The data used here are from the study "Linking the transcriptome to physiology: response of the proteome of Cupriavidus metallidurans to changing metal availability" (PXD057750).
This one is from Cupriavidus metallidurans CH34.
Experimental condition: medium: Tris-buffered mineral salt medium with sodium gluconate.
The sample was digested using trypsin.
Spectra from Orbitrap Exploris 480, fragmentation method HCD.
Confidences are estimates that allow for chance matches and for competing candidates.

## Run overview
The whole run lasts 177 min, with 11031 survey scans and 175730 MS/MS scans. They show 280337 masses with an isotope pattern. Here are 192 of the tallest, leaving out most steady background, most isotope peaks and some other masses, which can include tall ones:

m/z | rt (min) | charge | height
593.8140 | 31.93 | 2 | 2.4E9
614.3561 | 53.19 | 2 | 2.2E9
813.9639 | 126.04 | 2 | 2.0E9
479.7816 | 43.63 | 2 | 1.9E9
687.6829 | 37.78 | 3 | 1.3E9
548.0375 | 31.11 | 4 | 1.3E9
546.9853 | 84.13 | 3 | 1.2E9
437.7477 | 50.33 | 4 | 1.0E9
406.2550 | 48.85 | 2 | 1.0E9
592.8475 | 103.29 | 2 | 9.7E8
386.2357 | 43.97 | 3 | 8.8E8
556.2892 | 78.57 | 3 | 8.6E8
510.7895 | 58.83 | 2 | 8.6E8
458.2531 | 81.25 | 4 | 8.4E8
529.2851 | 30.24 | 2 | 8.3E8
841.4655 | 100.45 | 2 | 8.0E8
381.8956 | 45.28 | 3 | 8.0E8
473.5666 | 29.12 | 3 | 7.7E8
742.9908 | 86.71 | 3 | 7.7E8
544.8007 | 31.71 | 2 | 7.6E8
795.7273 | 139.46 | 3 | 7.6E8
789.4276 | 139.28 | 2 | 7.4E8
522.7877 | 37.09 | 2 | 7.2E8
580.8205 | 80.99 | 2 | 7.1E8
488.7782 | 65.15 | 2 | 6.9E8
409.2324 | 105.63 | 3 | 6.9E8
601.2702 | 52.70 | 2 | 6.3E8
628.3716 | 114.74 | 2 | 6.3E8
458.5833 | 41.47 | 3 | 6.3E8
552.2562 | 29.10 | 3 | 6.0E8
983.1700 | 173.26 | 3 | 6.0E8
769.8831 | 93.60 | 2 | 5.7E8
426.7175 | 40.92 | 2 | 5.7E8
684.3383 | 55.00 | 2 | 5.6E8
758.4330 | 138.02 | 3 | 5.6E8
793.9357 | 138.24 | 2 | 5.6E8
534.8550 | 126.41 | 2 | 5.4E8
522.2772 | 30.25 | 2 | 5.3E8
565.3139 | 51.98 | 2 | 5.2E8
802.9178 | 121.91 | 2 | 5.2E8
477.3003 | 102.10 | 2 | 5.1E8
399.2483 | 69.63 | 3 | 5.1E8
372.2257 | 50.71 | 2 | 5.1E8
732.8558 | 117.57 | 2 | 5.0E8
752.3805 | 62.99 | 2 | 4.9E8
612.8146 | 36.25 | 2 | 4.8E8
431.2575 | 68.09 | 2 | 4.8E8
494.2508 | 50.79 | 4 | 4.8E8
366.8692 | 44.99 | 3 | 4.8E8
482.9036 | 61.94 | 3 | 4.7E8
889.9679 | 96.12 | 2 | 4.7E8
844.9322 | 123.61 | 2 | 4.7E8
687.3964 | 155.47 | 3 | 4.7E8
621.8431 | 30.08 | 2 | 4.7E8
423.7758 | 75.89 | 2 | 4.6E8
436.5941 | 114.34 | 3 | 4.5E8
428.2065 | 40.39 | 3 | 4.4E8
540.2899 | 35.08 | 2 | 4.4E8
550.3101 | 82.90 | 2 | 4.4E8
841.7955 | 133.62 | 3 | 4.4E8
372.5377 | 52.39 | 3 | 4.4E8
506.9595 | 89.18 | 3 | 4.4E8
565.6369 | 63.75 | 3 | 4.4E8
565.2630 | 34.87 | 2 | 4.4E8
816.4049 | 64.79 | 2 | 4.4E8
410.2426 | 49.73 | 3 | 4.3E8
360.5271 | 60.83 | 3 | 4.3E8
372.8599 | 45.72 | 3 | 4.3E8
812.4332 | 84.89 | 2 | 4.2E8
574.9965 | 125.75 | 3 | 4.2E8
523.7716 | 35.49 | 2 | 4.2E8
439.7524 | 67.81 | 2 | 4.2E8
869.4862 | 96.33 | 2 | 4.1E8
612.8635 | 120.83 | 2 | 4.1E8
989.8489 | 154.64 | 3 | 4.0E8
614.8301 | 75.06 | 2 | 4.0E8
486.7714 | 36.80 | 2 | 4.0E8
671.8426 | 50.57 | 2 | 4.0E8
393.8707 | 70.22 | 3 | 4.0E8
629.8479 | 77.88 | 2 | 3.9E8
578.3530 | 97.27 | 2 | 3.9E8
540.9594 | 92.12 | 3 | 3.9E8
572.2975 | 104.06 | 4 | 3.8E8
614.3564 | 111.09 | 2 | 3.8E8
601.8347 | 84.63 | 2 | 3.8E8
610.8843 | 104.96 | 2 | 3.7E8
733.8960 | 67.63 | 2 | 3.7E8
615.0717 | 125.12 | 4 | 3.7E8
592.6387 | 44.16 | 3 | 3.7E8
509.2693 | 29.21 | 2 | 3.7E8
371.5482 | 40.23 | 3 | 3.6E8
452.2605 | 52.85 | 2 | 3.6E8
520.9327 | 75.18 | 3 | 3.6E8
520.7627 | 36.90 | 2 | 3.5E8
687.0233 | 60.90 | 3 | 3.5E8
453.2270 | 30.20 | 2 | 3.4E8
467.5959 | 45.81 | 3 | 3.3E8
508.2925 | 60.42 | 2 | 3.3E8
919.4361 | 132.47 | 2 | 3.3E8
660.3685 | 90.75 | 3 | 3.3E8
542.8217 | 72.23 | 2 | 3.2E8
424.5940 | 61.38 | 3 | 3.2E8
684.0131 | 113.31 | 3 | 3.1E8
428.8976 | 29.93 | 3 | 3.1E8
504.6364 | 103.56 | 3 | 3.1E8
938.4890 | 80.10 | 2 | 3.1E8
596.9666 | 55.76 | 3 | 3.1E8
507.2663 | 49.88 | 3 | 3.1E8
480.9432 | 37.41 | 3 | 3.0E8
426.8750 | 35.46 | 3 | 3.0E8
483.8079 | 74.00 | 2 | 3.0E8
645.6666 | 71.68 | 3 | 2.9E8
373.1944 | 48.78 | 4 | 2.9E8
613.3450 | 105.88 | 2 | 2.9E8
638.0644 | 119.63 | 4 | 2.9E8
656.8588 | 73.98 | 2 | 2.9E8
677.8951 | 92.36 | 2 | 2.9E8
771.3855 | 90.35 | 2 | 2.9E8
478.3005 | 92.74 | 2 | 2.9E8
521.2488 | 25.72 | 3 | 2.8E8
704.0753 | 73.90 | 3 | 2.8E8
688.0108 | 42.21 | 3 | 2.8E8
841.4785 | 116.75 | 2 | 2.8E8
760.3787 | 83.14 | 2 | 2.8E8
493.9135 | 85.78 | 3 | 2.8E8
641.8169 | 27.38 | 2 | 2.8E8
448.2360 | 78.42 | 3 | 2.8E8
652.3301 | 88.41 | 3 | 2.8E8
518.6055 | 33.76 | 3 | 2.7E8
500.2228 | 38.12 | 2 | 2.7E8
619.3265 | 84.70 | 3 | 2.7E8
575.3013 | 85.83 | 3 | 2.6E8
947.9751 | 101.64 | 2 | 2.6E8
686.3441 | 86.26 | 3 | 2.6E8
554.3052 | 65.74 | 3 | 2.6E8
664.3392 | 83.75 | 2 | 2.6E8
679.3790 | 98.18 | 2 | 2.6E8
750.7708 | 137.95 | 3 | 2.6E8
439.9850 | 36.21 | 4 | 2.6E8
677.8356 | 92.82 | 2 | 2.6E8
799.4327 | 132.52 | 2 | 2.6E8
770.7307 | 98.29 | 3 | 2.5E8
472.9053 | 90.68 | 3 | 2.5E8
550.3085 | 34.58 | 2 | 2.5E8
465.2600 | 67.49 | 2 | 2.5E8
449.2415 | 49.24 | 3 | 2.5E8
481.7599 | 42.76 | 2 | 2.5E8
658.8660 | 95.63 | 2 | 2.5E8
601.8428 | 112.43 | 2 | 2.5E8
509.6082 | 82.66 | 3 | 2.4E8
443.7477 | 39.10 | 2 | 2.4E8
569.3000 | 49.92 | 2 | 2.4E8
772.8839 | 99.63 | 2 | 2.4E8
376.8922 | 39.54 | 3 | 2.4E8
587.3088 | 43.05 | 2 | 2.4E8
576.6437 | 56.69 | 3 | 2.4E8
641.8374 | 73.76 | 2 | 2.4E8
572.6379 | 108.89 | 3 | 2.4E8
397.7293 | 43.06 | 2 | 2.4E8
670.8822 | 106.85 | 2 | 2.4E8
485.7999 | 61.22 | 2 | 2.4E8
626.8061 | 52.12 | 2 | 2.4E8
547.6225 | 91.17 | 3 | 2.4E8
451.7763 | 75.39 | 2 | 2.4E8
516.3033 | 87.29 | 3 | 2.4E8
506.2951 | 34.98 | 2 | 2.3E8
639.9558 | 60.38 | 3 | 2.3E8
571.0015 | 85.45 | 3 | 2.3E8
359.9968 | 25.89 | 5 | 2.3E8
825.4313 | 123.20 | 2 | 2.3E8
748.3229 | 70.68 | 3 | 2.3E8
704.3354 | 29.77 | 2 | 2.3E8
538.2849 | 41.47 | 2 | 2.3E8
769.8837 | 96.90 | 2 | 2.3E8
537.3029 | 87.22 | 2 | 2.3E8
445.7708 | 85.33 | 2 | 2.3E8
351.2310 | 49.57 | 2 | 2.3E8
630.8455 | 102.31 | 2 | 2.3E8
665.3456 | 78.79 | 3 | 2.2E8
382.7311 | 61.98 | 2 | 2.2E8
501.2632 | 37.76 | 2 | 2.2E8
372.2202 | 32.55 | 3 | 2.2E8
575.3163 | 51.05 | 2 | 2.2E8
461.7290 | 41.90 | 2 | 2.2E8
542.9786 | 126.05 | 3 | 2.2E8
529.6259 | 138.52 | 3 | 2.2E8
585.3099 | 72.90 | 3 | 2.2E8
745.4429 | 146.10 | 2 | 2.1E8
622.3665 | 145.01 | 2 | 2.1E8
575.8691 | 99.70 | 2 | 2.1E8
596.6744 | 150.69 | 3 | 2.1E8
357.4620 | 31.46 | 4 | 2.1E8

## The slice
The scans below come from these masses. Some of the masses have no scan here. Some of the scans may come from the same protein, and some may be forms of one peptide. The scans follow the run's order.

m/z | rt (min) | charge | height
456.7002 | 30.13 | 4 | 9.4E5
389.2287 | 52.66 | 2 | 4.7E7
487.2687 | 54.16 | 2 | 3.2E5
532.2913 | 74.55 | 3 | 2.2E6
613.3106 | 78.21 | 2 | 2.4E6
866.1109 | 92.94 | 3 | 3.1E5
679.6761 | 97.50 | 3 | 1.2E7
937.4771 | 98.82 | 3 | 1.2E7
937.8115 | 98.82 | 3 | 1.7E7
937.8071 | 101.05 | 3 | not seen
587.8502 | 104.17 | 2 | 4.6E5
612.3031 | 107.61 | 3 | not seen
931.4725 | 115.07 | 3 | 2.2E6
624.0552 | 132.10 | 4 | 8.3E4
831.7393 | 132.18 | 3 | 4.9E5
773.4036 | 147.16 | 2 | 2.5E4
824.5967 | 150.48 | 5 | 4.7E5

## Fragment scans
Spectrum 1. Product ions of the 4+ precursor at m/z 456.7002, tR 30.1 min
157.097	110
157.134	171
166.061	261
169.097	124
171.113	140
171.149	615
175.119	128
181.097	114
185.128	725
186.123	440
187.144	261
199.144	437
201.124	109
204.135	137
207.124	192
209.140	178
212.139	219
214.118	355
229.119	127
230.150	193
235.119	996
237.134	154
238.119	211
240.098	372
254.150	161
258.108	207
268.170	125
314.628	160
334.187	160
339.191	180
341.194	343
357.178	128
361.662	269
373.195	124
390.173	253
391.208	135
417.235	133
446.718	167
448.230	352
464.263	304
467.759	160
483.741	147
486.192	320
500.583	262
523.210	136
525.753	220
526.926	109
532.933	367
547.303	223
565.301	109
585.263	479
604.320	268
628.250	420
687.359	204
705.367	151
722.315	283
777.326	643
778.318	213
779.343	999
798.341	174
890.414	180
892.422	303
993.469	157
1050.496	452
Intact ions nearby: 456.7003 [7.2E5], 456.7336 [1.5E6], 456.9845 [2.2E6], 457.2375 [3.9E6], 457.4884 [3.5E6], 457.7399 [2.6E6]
Possible identities: not identified

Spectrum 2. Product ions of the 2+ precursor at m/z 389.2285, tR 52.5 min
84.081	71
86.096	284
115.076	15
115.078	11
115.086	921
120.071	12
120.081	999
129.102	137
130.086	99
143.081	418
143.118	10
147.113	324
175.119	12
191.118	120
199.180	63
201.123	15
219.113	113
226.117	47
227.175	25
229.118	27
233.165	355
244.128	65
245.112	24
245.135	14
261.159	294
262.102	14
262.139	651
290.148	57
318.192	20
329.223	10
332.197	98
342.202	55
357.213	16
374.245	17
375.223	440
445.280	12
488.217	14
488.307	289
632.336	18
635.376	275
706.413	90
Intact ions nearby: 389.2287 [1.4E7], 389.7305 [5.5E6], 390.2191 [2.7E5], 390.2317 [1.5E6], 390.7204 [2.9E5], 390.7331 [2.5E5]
Possible identities:
1. AAFLIDK [0.99]
Peak labels: 147.113 -> y1 | 262.139 -> y2 | 375.223 -> y3 | 488.307 -> y4 | 635.376 -> y5 | 318.192 -> y5++ | 706.413 -> y6 | 143.081 -> b2 | 290.148 -> b3 | 129.102 -> y1-H2O | 130.086 -> y1-NH3 | 244.128 -> y2-H2O | 245.112 -> y2-NH3 | 357.213 -> y3-H2O | 115.086 -> a2 | 191.118 -> internal-AF-CO | 199.180 -> internal-LI-CO | 201.123 -> internal-ID-CO | 219.113 -> internal-AF | 227.175 -> internal-LI | 229.118 -> internal-ID | 233.165 -> internal-FL-CO | 261.159 -> internal-FL | 332.197 -> internal-AFL | 342.202 -> internal-LID | 374.245 -> internal-FLI | 445.280 -> internal-AFLI | 84.081 -> K-NH3 immonium | 86.096 -> L/I immonium | 120.081 -> F immonium

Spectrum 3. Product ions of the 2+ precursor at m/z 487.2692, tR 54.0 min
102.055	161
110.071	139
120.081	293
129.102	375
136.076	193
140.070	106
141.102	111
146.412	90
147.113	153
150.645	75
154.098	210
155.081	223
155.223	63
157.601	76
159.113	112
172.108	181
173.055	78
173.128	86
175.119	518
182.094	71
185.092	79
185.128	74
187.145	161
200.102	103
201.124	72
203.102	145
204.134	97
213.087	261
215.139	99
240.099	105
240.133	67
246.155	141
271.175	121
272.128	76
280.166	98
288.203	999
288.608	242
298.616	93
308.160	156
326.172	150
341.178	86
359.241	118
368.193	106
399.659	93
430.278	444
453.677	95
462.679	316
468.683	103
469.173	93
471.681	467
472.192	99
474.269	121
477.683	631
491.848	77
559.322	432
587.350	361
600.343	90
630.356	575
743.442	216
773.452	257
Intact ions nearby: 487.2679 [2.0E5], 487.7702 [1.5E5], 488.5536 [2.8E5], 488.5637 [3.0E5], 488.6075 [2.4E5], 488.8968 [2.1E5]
Possible identities:
1. ETLAEAIAR [0.99]
Peak labels: 175.119 -> y1 | 246.155 -> y2 | 359.241 -> y3 | 430.278 -> y4 | 559.322 -> y5 | 280.166 -> y5++ | 630.356 -> y6 | 743.442 -> y7 | 213.087 -> b2-H2O | 326.172 -> b3-H2O | 102.055 -> a1 | 203.102 -> a2

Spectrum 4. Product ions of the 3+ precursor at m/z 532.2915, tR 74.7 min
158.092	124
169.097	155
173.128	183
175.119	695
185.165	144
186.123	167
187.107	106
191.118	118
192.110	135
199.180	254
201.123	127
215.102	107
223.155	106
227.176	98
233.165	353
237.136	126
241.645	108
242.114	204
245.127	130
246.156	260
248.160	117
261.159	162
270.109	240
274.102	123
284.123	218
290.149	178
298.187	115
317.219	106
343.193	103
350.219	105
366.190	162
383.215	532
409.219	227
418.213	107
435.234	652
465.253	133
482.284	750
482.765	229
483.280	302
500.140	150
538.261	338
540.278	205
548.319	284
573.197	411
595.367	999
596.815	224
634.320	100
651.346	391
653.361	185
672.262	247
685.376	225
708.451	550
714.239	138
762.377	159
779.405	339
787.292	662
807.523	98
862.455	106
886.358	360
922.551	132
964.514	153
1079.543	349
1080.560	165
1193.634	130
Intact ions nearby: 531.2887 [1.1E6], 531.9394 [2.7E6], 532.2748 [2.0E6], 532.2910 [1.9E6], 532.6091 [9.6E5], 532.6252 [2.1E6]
Relative to scan 2, the neutral mass is about 817.41 Da heavier. The peaks in common include scan 2's b3. Shifted by that mass: that scan's y1 to 964.514 (y7 here), y2 to 1079.543 (y8 here).
Possible identities:
1. AAFLIDK(+57.02)QIEYAR [0.90]
Peak labels: 175.119 -> y1 | 246.156 -> y2 | 409.219 -> y3 | 538.261 -> y4 | 651.346 -> y5 | 779.405 -> y6 | 964.514 -> y7 | 482.765 -> y7++ | 1079.543 -> y8 | 540.278 -> y8++ | 596.815 -> y9++ | 653.361 -> y10++ | 290.149 -> b3 | 158.092 -> y1-NH3 | 634.320 -> y5-NH3 | 762.377 -> y6-NH3

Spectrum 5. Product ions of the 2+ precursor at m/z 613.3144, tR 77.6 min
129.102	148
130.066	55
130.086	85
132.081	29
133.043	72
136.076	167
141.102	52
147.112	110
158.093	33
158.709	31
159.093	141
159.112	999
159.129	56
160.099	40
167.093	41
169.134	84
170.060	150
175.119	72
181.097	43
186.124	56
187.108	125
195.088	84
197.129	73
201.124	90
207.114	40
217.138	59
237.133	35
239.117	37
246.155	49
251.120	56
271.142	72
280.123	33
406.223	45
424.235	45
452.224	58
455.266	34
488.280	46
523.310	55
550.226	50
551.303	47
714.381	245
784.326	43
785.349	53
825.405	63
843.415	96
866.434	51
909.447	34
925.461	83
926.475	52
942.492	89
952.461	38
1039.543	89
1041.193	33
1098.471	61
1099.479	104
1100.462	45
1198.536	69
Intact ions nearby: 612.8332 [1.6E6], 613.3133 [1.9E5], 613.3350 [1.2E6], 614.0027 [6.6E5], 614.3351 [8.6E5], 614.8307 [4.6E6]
Possible identities:
1. WPVEPELEAR [0.99]
Peak labels: 175.119 -> y1 | 246.155 -> y2 | 488.280 -> y4 | 714.381 -> y6 | 843.415 -> y7 | 942.492 -> y8 | 1039.543 -> y9 | 158.093 -> y1-NH3 | 825.405 -> y7-H2O | 925.461 -> y8-NH3 | 159.093 -> W immonium

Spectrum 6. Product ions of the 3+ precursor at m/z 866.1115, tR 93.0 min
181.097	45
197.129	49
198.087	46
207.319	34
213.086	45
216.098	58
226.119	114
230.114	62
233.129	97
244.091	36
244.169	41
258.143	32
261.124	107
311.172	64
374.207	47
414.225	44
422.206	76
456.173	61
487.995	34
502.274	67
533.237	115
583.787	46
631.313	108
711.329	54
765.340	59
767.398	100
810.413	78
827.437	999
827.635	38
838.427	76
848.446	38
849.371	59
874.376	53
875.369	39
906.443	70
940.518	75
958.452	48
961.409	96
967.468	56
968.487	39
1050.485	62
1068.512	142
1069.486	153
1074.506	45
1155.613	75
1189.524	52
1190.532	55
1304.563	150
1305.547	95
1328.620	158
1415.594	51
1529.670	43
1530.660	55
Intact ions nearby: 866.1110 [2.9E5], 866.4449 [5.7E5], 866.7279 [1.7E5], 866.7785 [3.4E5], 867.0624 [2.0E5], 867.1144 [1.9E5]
Possible identities:
1. GVTQPFHAETPYINTIPVEQQAR [0.99]
Peak labels: 374.207 -> y3 | 502.274 -> y4 | 631.313 -> y5 | 827.437 -> y7 | 414.225 -> y7++ | 940.518 -> y8 | 1155.613 -> y10 | 258.143 -> b3 | 767.398 -> b7 | 838.427 -> b8 | 967.468 -> b9 | 1068.512 -> b10 | 1328.620 -> b12 | 810.413 -> y7-NH3 | 1050.485 -> b10-H2O | 197.129 -> internal-PV | 198.087 -> internal-NT-H2O | 216.098 -> internal-NT | 226.119 -> internal-QP | 230.114 -> internal-TQ | 233.129 -> internal-PY-CO | 261.124 -> internal-PY

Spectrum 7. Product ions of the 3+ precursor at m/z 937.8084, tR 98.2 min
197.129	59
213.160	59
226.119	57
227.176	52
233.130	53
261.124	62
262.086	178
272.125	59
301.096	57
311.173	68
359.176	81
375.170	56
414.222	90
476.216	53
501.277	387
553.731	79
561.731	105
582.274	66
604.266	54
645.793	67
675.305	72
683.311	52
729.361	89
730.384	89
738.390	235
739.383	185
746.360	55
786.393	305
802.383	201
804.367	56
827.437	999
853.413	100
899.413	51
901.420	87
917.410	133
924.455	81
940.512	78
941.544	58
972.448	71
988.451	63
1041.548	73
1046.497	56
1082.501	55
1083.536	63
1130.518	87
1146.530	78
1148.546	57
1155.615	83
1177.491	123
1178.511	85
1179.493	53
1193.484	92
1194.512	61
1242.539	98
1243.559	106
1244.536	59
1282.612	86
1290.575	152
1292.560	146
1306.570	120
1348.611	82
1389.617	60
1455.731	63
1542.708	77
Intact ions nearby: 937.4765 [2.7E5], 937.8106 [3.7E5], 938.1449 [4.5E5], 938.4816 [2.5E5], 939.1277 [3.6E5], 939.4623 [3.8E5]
Possible identities:
1. VN(+0.98)GVTQPFHAETPYINTIPVEQQAR picked at isotope +1 [0.60]
Peak labels: 730.384 -> y6 | 827.437 -> y7 | 414.222 -> y7++ | 940.512 -> y8 | 1155.615 -> y10 | 272.125 -> b3 | 1282.612 -> b12 | 1542.708 -> b14 | 582.274 -> b11-H2O++ | 683.311 -> internal-PFHAET

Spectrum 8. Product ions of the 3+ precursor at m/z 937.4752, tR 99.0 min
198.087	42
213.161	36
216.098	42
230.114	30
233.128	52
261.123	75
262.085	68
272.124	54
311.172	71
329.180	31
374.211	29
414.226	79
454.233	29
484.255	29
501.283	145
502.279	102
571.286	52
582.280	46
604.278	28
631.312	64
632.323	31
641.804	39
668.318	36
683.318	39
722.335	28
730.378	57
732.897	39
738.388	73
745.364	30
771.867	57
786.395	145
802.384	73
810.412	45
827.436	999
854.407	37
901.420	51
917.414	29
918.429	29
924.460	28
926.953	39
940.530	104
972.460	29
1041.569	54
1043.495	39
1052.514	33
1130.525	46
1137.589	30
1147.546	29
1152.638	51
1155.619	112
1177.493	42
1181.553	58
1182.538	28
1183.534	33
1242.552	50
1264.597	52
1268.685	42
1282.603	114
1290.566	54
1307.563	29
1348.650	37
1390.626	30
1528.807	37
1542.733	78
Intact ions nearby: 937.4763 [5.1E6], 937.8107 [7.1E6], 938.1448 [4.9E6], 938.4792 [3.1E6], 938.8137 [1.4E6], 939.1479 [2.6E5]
Relative to scan 6, the neutral mass is about 214.09 Da heavier. Shared peaks include that scan's y3, y4, y5, y7, y7++, y8 and y10. Moved by the same mass: scan 6's b8 to 1052.514 (b10 here), b9 to 1181.553 (b11 here), b10 to 1282.603 (b12 here), b12 to 1542.733 (b14 here).
Possible identities:
1. VN(+0.98)GVTQPFHAETPYINTIPVEQQAR [0.95]
Peak labels: 374.211 -> y3 | 502.279 -> y4 | 631.312 -> y5 | 730.378 -> y6 | 827.436 -> y7 | 414.226 -> y7++ | 940.530 -> y8 | 1041.569 -> y9 | 1155.619 -> y10 | 1268.685 -> y11 | 1528.807 -> y13 | 272.124 -> b3 | 1052.514 -> b10 | 1181.553 -> b11 | 1282.603 -> b12 | 641.804 -> b12++ | 1542.733 -> b14 | 771.867 -> b14++ | 810.412 -> y7-NH3 | 1137.589 -> y10-H2O | 454.233 -> b5-H2O | 582.280 -> b6-H2O | 1264.597 -> b12-H2O | 926.953 -> b17-H2O++ | 198.087 -> internal-NT-H2O | 216.098 -> internal-NT | 230.114 -> internal-TQ | 233.128 -> internal-PY-CO | 261.123 -> internal-PY | 311.172 -> internal-VTQ-H2O | 329.180 -> internal-VTQ | 683.318 -> internal-PFHAET

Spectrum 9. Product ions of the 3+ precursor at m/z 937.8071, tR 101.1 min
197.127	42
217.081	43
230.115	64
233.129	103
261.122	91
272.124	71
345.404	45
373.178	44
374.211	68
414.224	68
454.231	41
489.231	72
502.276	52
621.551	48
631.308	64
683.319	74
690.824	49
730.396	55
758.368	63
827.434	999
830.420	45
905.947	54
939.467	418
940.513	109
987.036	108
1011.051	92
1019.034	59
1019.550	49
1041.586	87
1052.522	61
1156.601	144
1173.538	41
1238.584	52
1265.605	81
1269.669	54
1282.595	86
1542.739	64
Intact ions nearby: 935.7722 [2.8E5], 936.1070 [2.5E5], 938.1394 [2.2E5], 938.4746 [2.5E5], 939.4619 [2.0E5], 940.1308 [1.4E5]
Possible identities:
1. VN(+0.98)GVTQPFHAETPYINTIPVEQQAR picked at isotope +1 [0.75]
2. VNGVTQPFHAETPYIN(+0.98)TIPVEQQAR picked at isotope +1 [0.15]
Peak labels for the leading candidate: 374.211 -> y3 | 502.276 -> y4 | 631.308 -> y5 | 730.396 -> y6 | 827.434 -> y7 | 414.224 -> y7++ | 940.513 -> y8 | 1041.586 -> y9 | 272.124 -> b3 | 1052.522 -> b10 | 1282.595 -> b12 | 1542.739 -> b14 | 454.231 -> b5-H2O | 1265.605 -> b12-NH3 | 197.127 -> internal-PV | 230.115 -> internal-TQ | 233.129 -> internal-PY-CO | 261.122 -> internal-PY | 683.319 -> internal-PFHAET

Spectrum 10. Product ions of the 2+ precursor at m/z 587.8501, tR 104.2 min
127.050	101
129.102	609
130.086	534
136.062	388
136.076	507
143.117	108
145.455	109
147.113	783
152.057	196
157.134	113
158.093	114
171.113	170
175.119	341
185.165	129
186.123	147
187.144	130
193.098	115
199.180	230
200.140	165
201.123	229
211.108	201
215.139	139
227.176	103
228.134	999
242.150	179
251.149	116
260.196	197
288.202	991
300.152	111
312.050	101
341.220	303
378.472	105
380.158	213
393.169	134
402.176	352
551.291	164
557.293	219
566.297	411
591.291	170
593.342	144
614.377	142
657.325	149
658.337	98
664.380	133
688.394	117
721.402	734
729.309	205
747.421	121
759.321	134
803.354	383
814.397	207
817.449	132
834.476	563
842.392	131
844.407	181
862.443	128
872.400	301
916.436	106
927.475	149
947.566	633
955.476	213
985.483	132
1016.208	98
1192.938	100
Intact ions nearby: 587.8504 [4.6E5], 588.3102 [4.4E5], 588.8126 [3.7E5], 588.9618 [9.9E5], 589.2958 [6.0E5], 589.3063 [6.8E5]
Possible identities:
1. VQLLGAGTIFR [0.99]
Peak labels: 175.119 -> y1 | 593.342 -> y5 | 664.380 -> y6 | 721.402 -> y7 | 834.476 -> y8 | 947.566 -> y9 | 228.134 -> b2 | 341.220 -> b3 | 158.093 -> y1-NH3 | 817.449 -> y8-NH3 | 211.108 -> b2-NH3 | 200.140 -> a2 | 242.150 -> internal-LGA

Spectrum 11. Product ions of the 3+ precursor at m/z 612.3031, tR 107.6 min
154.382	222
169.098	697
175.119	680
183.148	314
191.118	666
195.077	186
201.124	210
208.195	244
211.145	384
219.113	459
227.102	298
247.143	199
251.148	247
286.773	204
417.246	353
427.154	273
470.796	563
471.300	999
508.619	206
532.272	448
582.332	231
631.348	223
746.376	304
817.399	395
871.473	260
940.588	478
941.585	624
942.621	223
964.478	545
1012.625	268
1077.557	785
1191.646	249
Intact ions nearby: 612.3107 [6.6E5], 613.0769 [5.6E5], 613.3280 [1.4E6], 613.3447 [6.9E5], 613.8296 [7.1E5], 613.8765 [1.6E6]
Possible identities:
1. FADSSHLLFADVDLER [0.99]
Peak labels: 175.119 -> y1 | 417.246 -> y3 | 532.272 -> y4 | 631.348 -> y5 | 746.376 -> y6 | 817.399 -> y7 | 964.478 -> y8 | 1077.557 -> y9 | 219.113 -> b2 | 191.118 -> a2

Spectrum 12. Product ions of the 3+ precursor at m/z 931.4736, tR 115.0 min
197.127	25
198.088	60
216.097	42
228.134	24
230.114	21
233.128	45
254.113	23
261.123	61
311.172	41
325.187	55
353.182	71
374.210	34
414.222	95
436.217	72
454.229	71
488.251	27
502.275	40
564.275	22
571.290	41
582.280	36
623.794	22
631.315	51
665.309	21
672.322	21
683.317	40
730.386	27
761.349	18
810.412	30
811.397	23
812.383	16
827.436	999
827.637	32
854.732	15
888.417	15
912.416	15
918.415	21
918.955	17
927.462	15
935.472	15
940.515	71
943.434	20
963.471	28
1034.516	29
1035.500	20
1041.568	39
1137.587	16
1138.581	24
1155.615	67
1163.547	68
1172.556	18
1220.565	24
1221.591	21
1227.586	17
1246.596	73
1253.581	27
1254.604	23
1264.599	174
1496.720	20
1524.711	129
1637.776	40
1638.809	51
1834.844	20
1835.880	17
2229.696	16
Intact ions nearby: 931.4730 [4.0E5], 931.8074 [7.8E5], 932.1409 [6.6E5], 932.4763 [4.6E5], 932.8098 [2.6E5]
Against scan 8, this peptide measures about 18.00 Da lighter. Recurring here: that scan's y4, y5, y6, y7, y7++, y8, y9 and y10. Shifted by that mass: that scan's b3 to 254.113, b10 to 1034.516, b11 to 1163.547, b12 to 1264.599, b14 to 1524.711.
Possible identities:
1. VN(-17.03)GVTQPFHAETPYINTIPVEQQAR [0.70]
Peak labels: 374.210 -> y3 | 502.275 -> y4 | 631.315 -> y5 | 730.386 -> y6 | 827.436 -> y7 | 414.222 -> y7++ | 940.515 -> y8 | 1041.568 -> y9 | 1155.615 -> y10 | 254.113 -> b3 | 353.182 -> b4 | 454.229 -> b5 | 582.280 -> b6 | 963.471 -> b9 | 1034.516 -> b10 | 1163.547 -> b11 | 1264.599 -> b12 | 1524.711 -> b14 | 1637.776 -> b15 | 810.412 -> y7-NH3 | 1137.587 -> y10-H2O | 1138.581 -> y10-NH3 | 436.217 -> b5-H2O | 564.275 -> b6-H2O | 1246.596 -> b12-H2O | 623.794 -> b12-H2O++ | 672.322 -> b13-H2O++ | 1834.844 -> b17-H2O | 1835.880 -> b17-NH3 | 325.187 -> a4 | 935.472 -> a9 | 1496.720 -> a14 | 197.127 -> internal-PV | 198.088 -> internal-NT-H2O | 216.097 -> internal-NT | 228.134 -> internal-IN | 230.114 -> internal-TQ | 233.128 -> internal-PY-CO | 261.123 -> internal-PY | 488.251 -> internal-PYIN | 683.317 -> internal-PFHAET

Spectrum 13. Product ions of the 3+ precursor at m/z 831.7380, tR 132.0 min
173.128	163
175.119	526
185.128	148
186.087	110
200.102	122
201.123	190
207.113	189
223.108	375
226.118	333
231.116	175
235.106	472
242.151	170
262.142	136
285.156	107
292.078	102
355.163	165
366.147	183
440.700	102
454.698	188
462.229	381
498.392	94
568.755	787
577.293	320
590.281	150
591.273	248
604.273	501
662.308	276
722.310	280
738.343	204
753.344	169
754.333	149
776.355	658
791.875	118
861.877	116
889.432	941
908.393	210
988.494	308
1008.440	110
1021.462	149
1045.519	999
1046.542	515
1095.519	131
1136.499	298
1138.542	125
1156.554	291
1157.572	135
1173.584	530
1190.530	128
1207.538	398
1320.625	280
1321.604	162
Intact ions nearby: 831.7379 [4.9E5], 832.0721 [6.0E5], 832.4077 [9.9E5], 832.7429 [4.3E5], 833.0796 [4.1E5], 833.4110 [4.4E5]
Possible identities:
1. PQETHEWLDALQGVLNAEGTER [0.99]
Peak labels: 175.119 -> y1 | 462.229 -> y4 | 591.273 -> y5 | 662.308 -> y6 | 776.355 -> y7 | 889.432 -> y8 | 988.494 -> y9 | 1045.519 -> y10 | 1173.584 -> y11 | 226.118 -> b2 | 355.163 -> b3 | 722.310 -> b6 | 908.393 -> b7 | 454.698 -> b7++ | 1021.462 -> b8 | 1136.499 -> b9 | 568.755 -> b9++ | 1207.538 -> b10 | 604.273 -> b10++ | 1320.625 -> b11 | 753.344 -> b13++ | 1095.519 -> b20++ | 223.108 -> y4-NH3++ | 1156.554 -> y11-NH3 | 1190.530 -> b10-NH3 | 185.128 -> internal-AL | 186.087 -> internal-QG | 242.151 -> internal-LQ | 285.156 -> internal-QGV

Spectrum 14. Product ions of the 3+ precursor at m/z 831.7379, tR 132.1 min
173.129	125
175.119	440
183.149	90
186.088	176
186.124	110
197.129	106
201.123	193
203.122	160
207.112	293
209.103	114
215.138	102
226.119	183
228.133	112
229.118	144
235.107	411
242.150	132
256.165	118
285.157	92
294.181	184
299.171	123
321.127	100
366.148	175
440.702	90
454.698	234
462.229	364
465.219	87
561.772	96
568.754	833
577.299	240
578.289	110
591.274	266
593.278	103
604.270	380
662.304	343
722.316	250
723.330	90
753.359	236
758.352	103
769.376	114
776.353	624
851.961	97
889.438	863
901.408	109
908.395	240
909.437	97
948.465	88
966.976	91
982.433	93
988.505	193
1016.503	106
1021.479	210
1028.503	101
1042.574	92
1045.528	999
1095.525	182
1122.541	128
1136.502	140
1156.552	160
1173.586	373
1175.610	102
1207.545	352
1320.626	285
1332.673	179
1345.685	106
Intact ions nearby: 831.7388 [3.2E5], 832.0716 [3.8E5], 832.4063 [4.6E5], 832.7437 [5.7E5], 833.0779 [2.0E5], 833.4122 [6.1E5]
The same precursor as scan 13 and at about the same time. The peaks in common include scan 13's y4, y5, y6, y7, y8, y9, y10 and y11.
Possible identities:
1. PQETHEWLDALQGVLNAEGTER [0.99]
Peak labels: 175.119 -> y1 | 462.229 -> y4 | 591.274 -> y5 | 662.304 -> y6 | 776.353 -> y7 | 889.438 -> y8 | 988.505 -> y9 | 1045.528 -> y10 | 1173.586 -> y11 | 226.119 -> b2 | 722.316 -> b6 | 908.395 -> b7 | 454.698 -> b7++ | 1021.479 -> b8 | 1136.502 -> b9 | 568.754 -> b9++ | 1207.545 -> b10 | 604.270 -> b10++ | 1320.626 -> b11 | 753.359 -> b13++ | 1016.503 -> b18++ | 1095.525 -> b20++ | 758.352 -> y7-H2O | 1028.503 -> y10-NH3 | 1156.552 -> y11-NH3 | 578.289 -> y11-H2O++ | 186.088 -> internal-QG | 201.123 -> internal-LD-CO | 228.133 -> internal-LN | 229.118 -> internal-LD | 242.150 -> internal-LQ | 285.157 -> internal-QGV | 299.171 -> internal-LQG

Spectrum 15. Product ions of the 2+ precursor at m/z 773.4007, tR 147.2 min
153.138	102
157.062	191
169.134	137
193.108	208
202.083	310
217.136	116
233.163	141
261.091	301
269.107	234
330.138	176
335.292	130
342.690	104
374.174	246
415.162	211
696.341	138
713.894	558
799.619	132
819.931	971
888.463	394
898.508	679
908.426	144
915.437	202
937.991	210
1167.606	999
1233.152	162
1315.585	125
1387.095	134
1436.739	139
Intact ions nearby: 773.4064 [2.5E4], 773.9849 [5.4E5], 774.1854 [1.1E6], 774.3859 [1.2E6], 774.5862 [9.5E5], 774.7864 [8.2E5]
Possible identities: no confident match

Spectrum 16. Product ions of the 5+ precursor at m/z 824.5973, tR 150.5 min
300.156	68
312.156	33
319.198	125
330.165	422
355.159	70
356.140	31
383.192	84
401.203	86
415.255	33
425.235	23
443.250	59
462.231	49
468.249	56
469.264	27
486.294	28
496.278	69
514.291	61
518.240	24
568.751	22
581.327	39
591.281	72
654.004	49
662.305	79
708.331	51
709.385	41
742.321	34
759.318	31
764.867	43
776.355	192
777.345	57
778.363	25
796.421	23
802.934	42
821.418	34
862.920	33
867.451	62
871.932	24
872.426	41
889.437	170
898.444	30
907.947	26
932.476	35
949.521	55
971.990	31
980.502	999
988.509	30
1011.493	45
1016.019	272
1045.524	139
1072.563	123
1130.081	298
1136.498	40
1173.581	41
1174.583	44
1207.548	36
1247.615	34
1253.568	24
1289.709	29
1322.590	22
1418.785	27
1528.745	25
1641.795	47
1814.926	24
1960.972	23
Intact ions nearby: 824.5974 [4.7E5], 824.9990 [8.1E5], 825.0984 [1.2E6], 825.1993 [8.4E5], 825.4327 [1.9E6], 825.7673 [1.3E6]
Compared with scan 13, the neutral mass is about 1625.76 Da heavier. Shared peaks include that scan's y4, y5, y6, y7, y8, y9, y10 and y11.
Possible identities:
1. SAVPEQILGASSANDADPQETHEWLDALQGVLNAEGTER [0.60]
Peak labels: 462.231 -> y4 | 591.281 -> y5 | 662.305 -> y6 | 776.355 -> y7 | 889.437 -> y8 | 988.509 -> y9 | 1045.524 -> y10 | 1173.581 -> y11 | 759.318 -> y7-NH3 | 872.426 -> y8-NH3 | 1528.745 -> b29-H2O++ | 1174.583 -> y11 iso1

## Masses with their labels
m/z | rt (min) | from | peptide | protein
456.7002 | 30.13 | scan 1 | unlabelled | -
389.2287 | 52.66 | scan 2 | AAFLIDK | aceE
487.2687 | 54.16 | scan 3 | ETLAEAIAR | mutM
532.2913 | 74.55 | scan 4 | AAFLIDK(+57.02)QIEYAR | aceE
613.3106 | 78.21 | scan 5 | WPVEPELEAR | mutM
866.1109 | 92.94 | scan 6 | GVTQPFHAETPYINTIPVEQQAR | aceE
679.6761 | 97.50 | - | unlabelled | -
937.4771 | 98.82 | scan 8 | VN(+0.98)GVTQPFHAETPYINTIPVEQQAR | aceE
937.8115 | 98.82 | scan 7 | VN(+0.98)GVTQPFHAETPYINTIPVEQQAR picked at isotope +1 (uncertain) | aceE, if the peptide is right
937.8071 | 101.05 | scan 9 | VN(+0.98)GVTQPFHAETPYINTIPVEQQAR picked at isotope +1 (uncertain) | aceE
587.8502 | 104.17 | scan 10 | VQLLGAGTIFR | a variant or close relative of aceE
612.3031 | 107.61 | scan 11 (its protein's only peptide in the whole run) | FADSSHLLFADVDLER | nadE (rests on one peptide)
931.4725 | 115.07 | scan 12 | VN(-17.03)GVTQPFHAETPYINTIPVEQQAR (uncertain) | aceE, if the peptide is right
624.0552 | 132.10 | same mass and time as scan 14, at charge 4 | PQETHEWLDALQGVLNAEGTER | aceE
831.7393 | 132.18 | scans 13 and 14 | PQETHEWLDALQGVLNAEGTER | aceE
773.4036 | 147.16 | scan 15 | unlabelled | -
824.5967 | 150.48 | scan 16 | SAVPEQILGASSANDADPQETHEWLDALQGVLNAEGTER (uncertain) | aceE, if the peptide is right

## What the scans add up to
- Scans 2, 4, 6, 8, 9, 10, 13 and 14: 6 peptides of Pyruvate dehydrogenase E1 component (aceE, Q1LP44) or of its close relatives. Scans 7, 12 and 16 may belong here too.
- Scans 3 and 5: 2 peptides of Formamidopyrimidine-DNA glycosylase (mutM, Q1LRP7). These scans cover residues 35-44 and 232-240 of its 297 residues.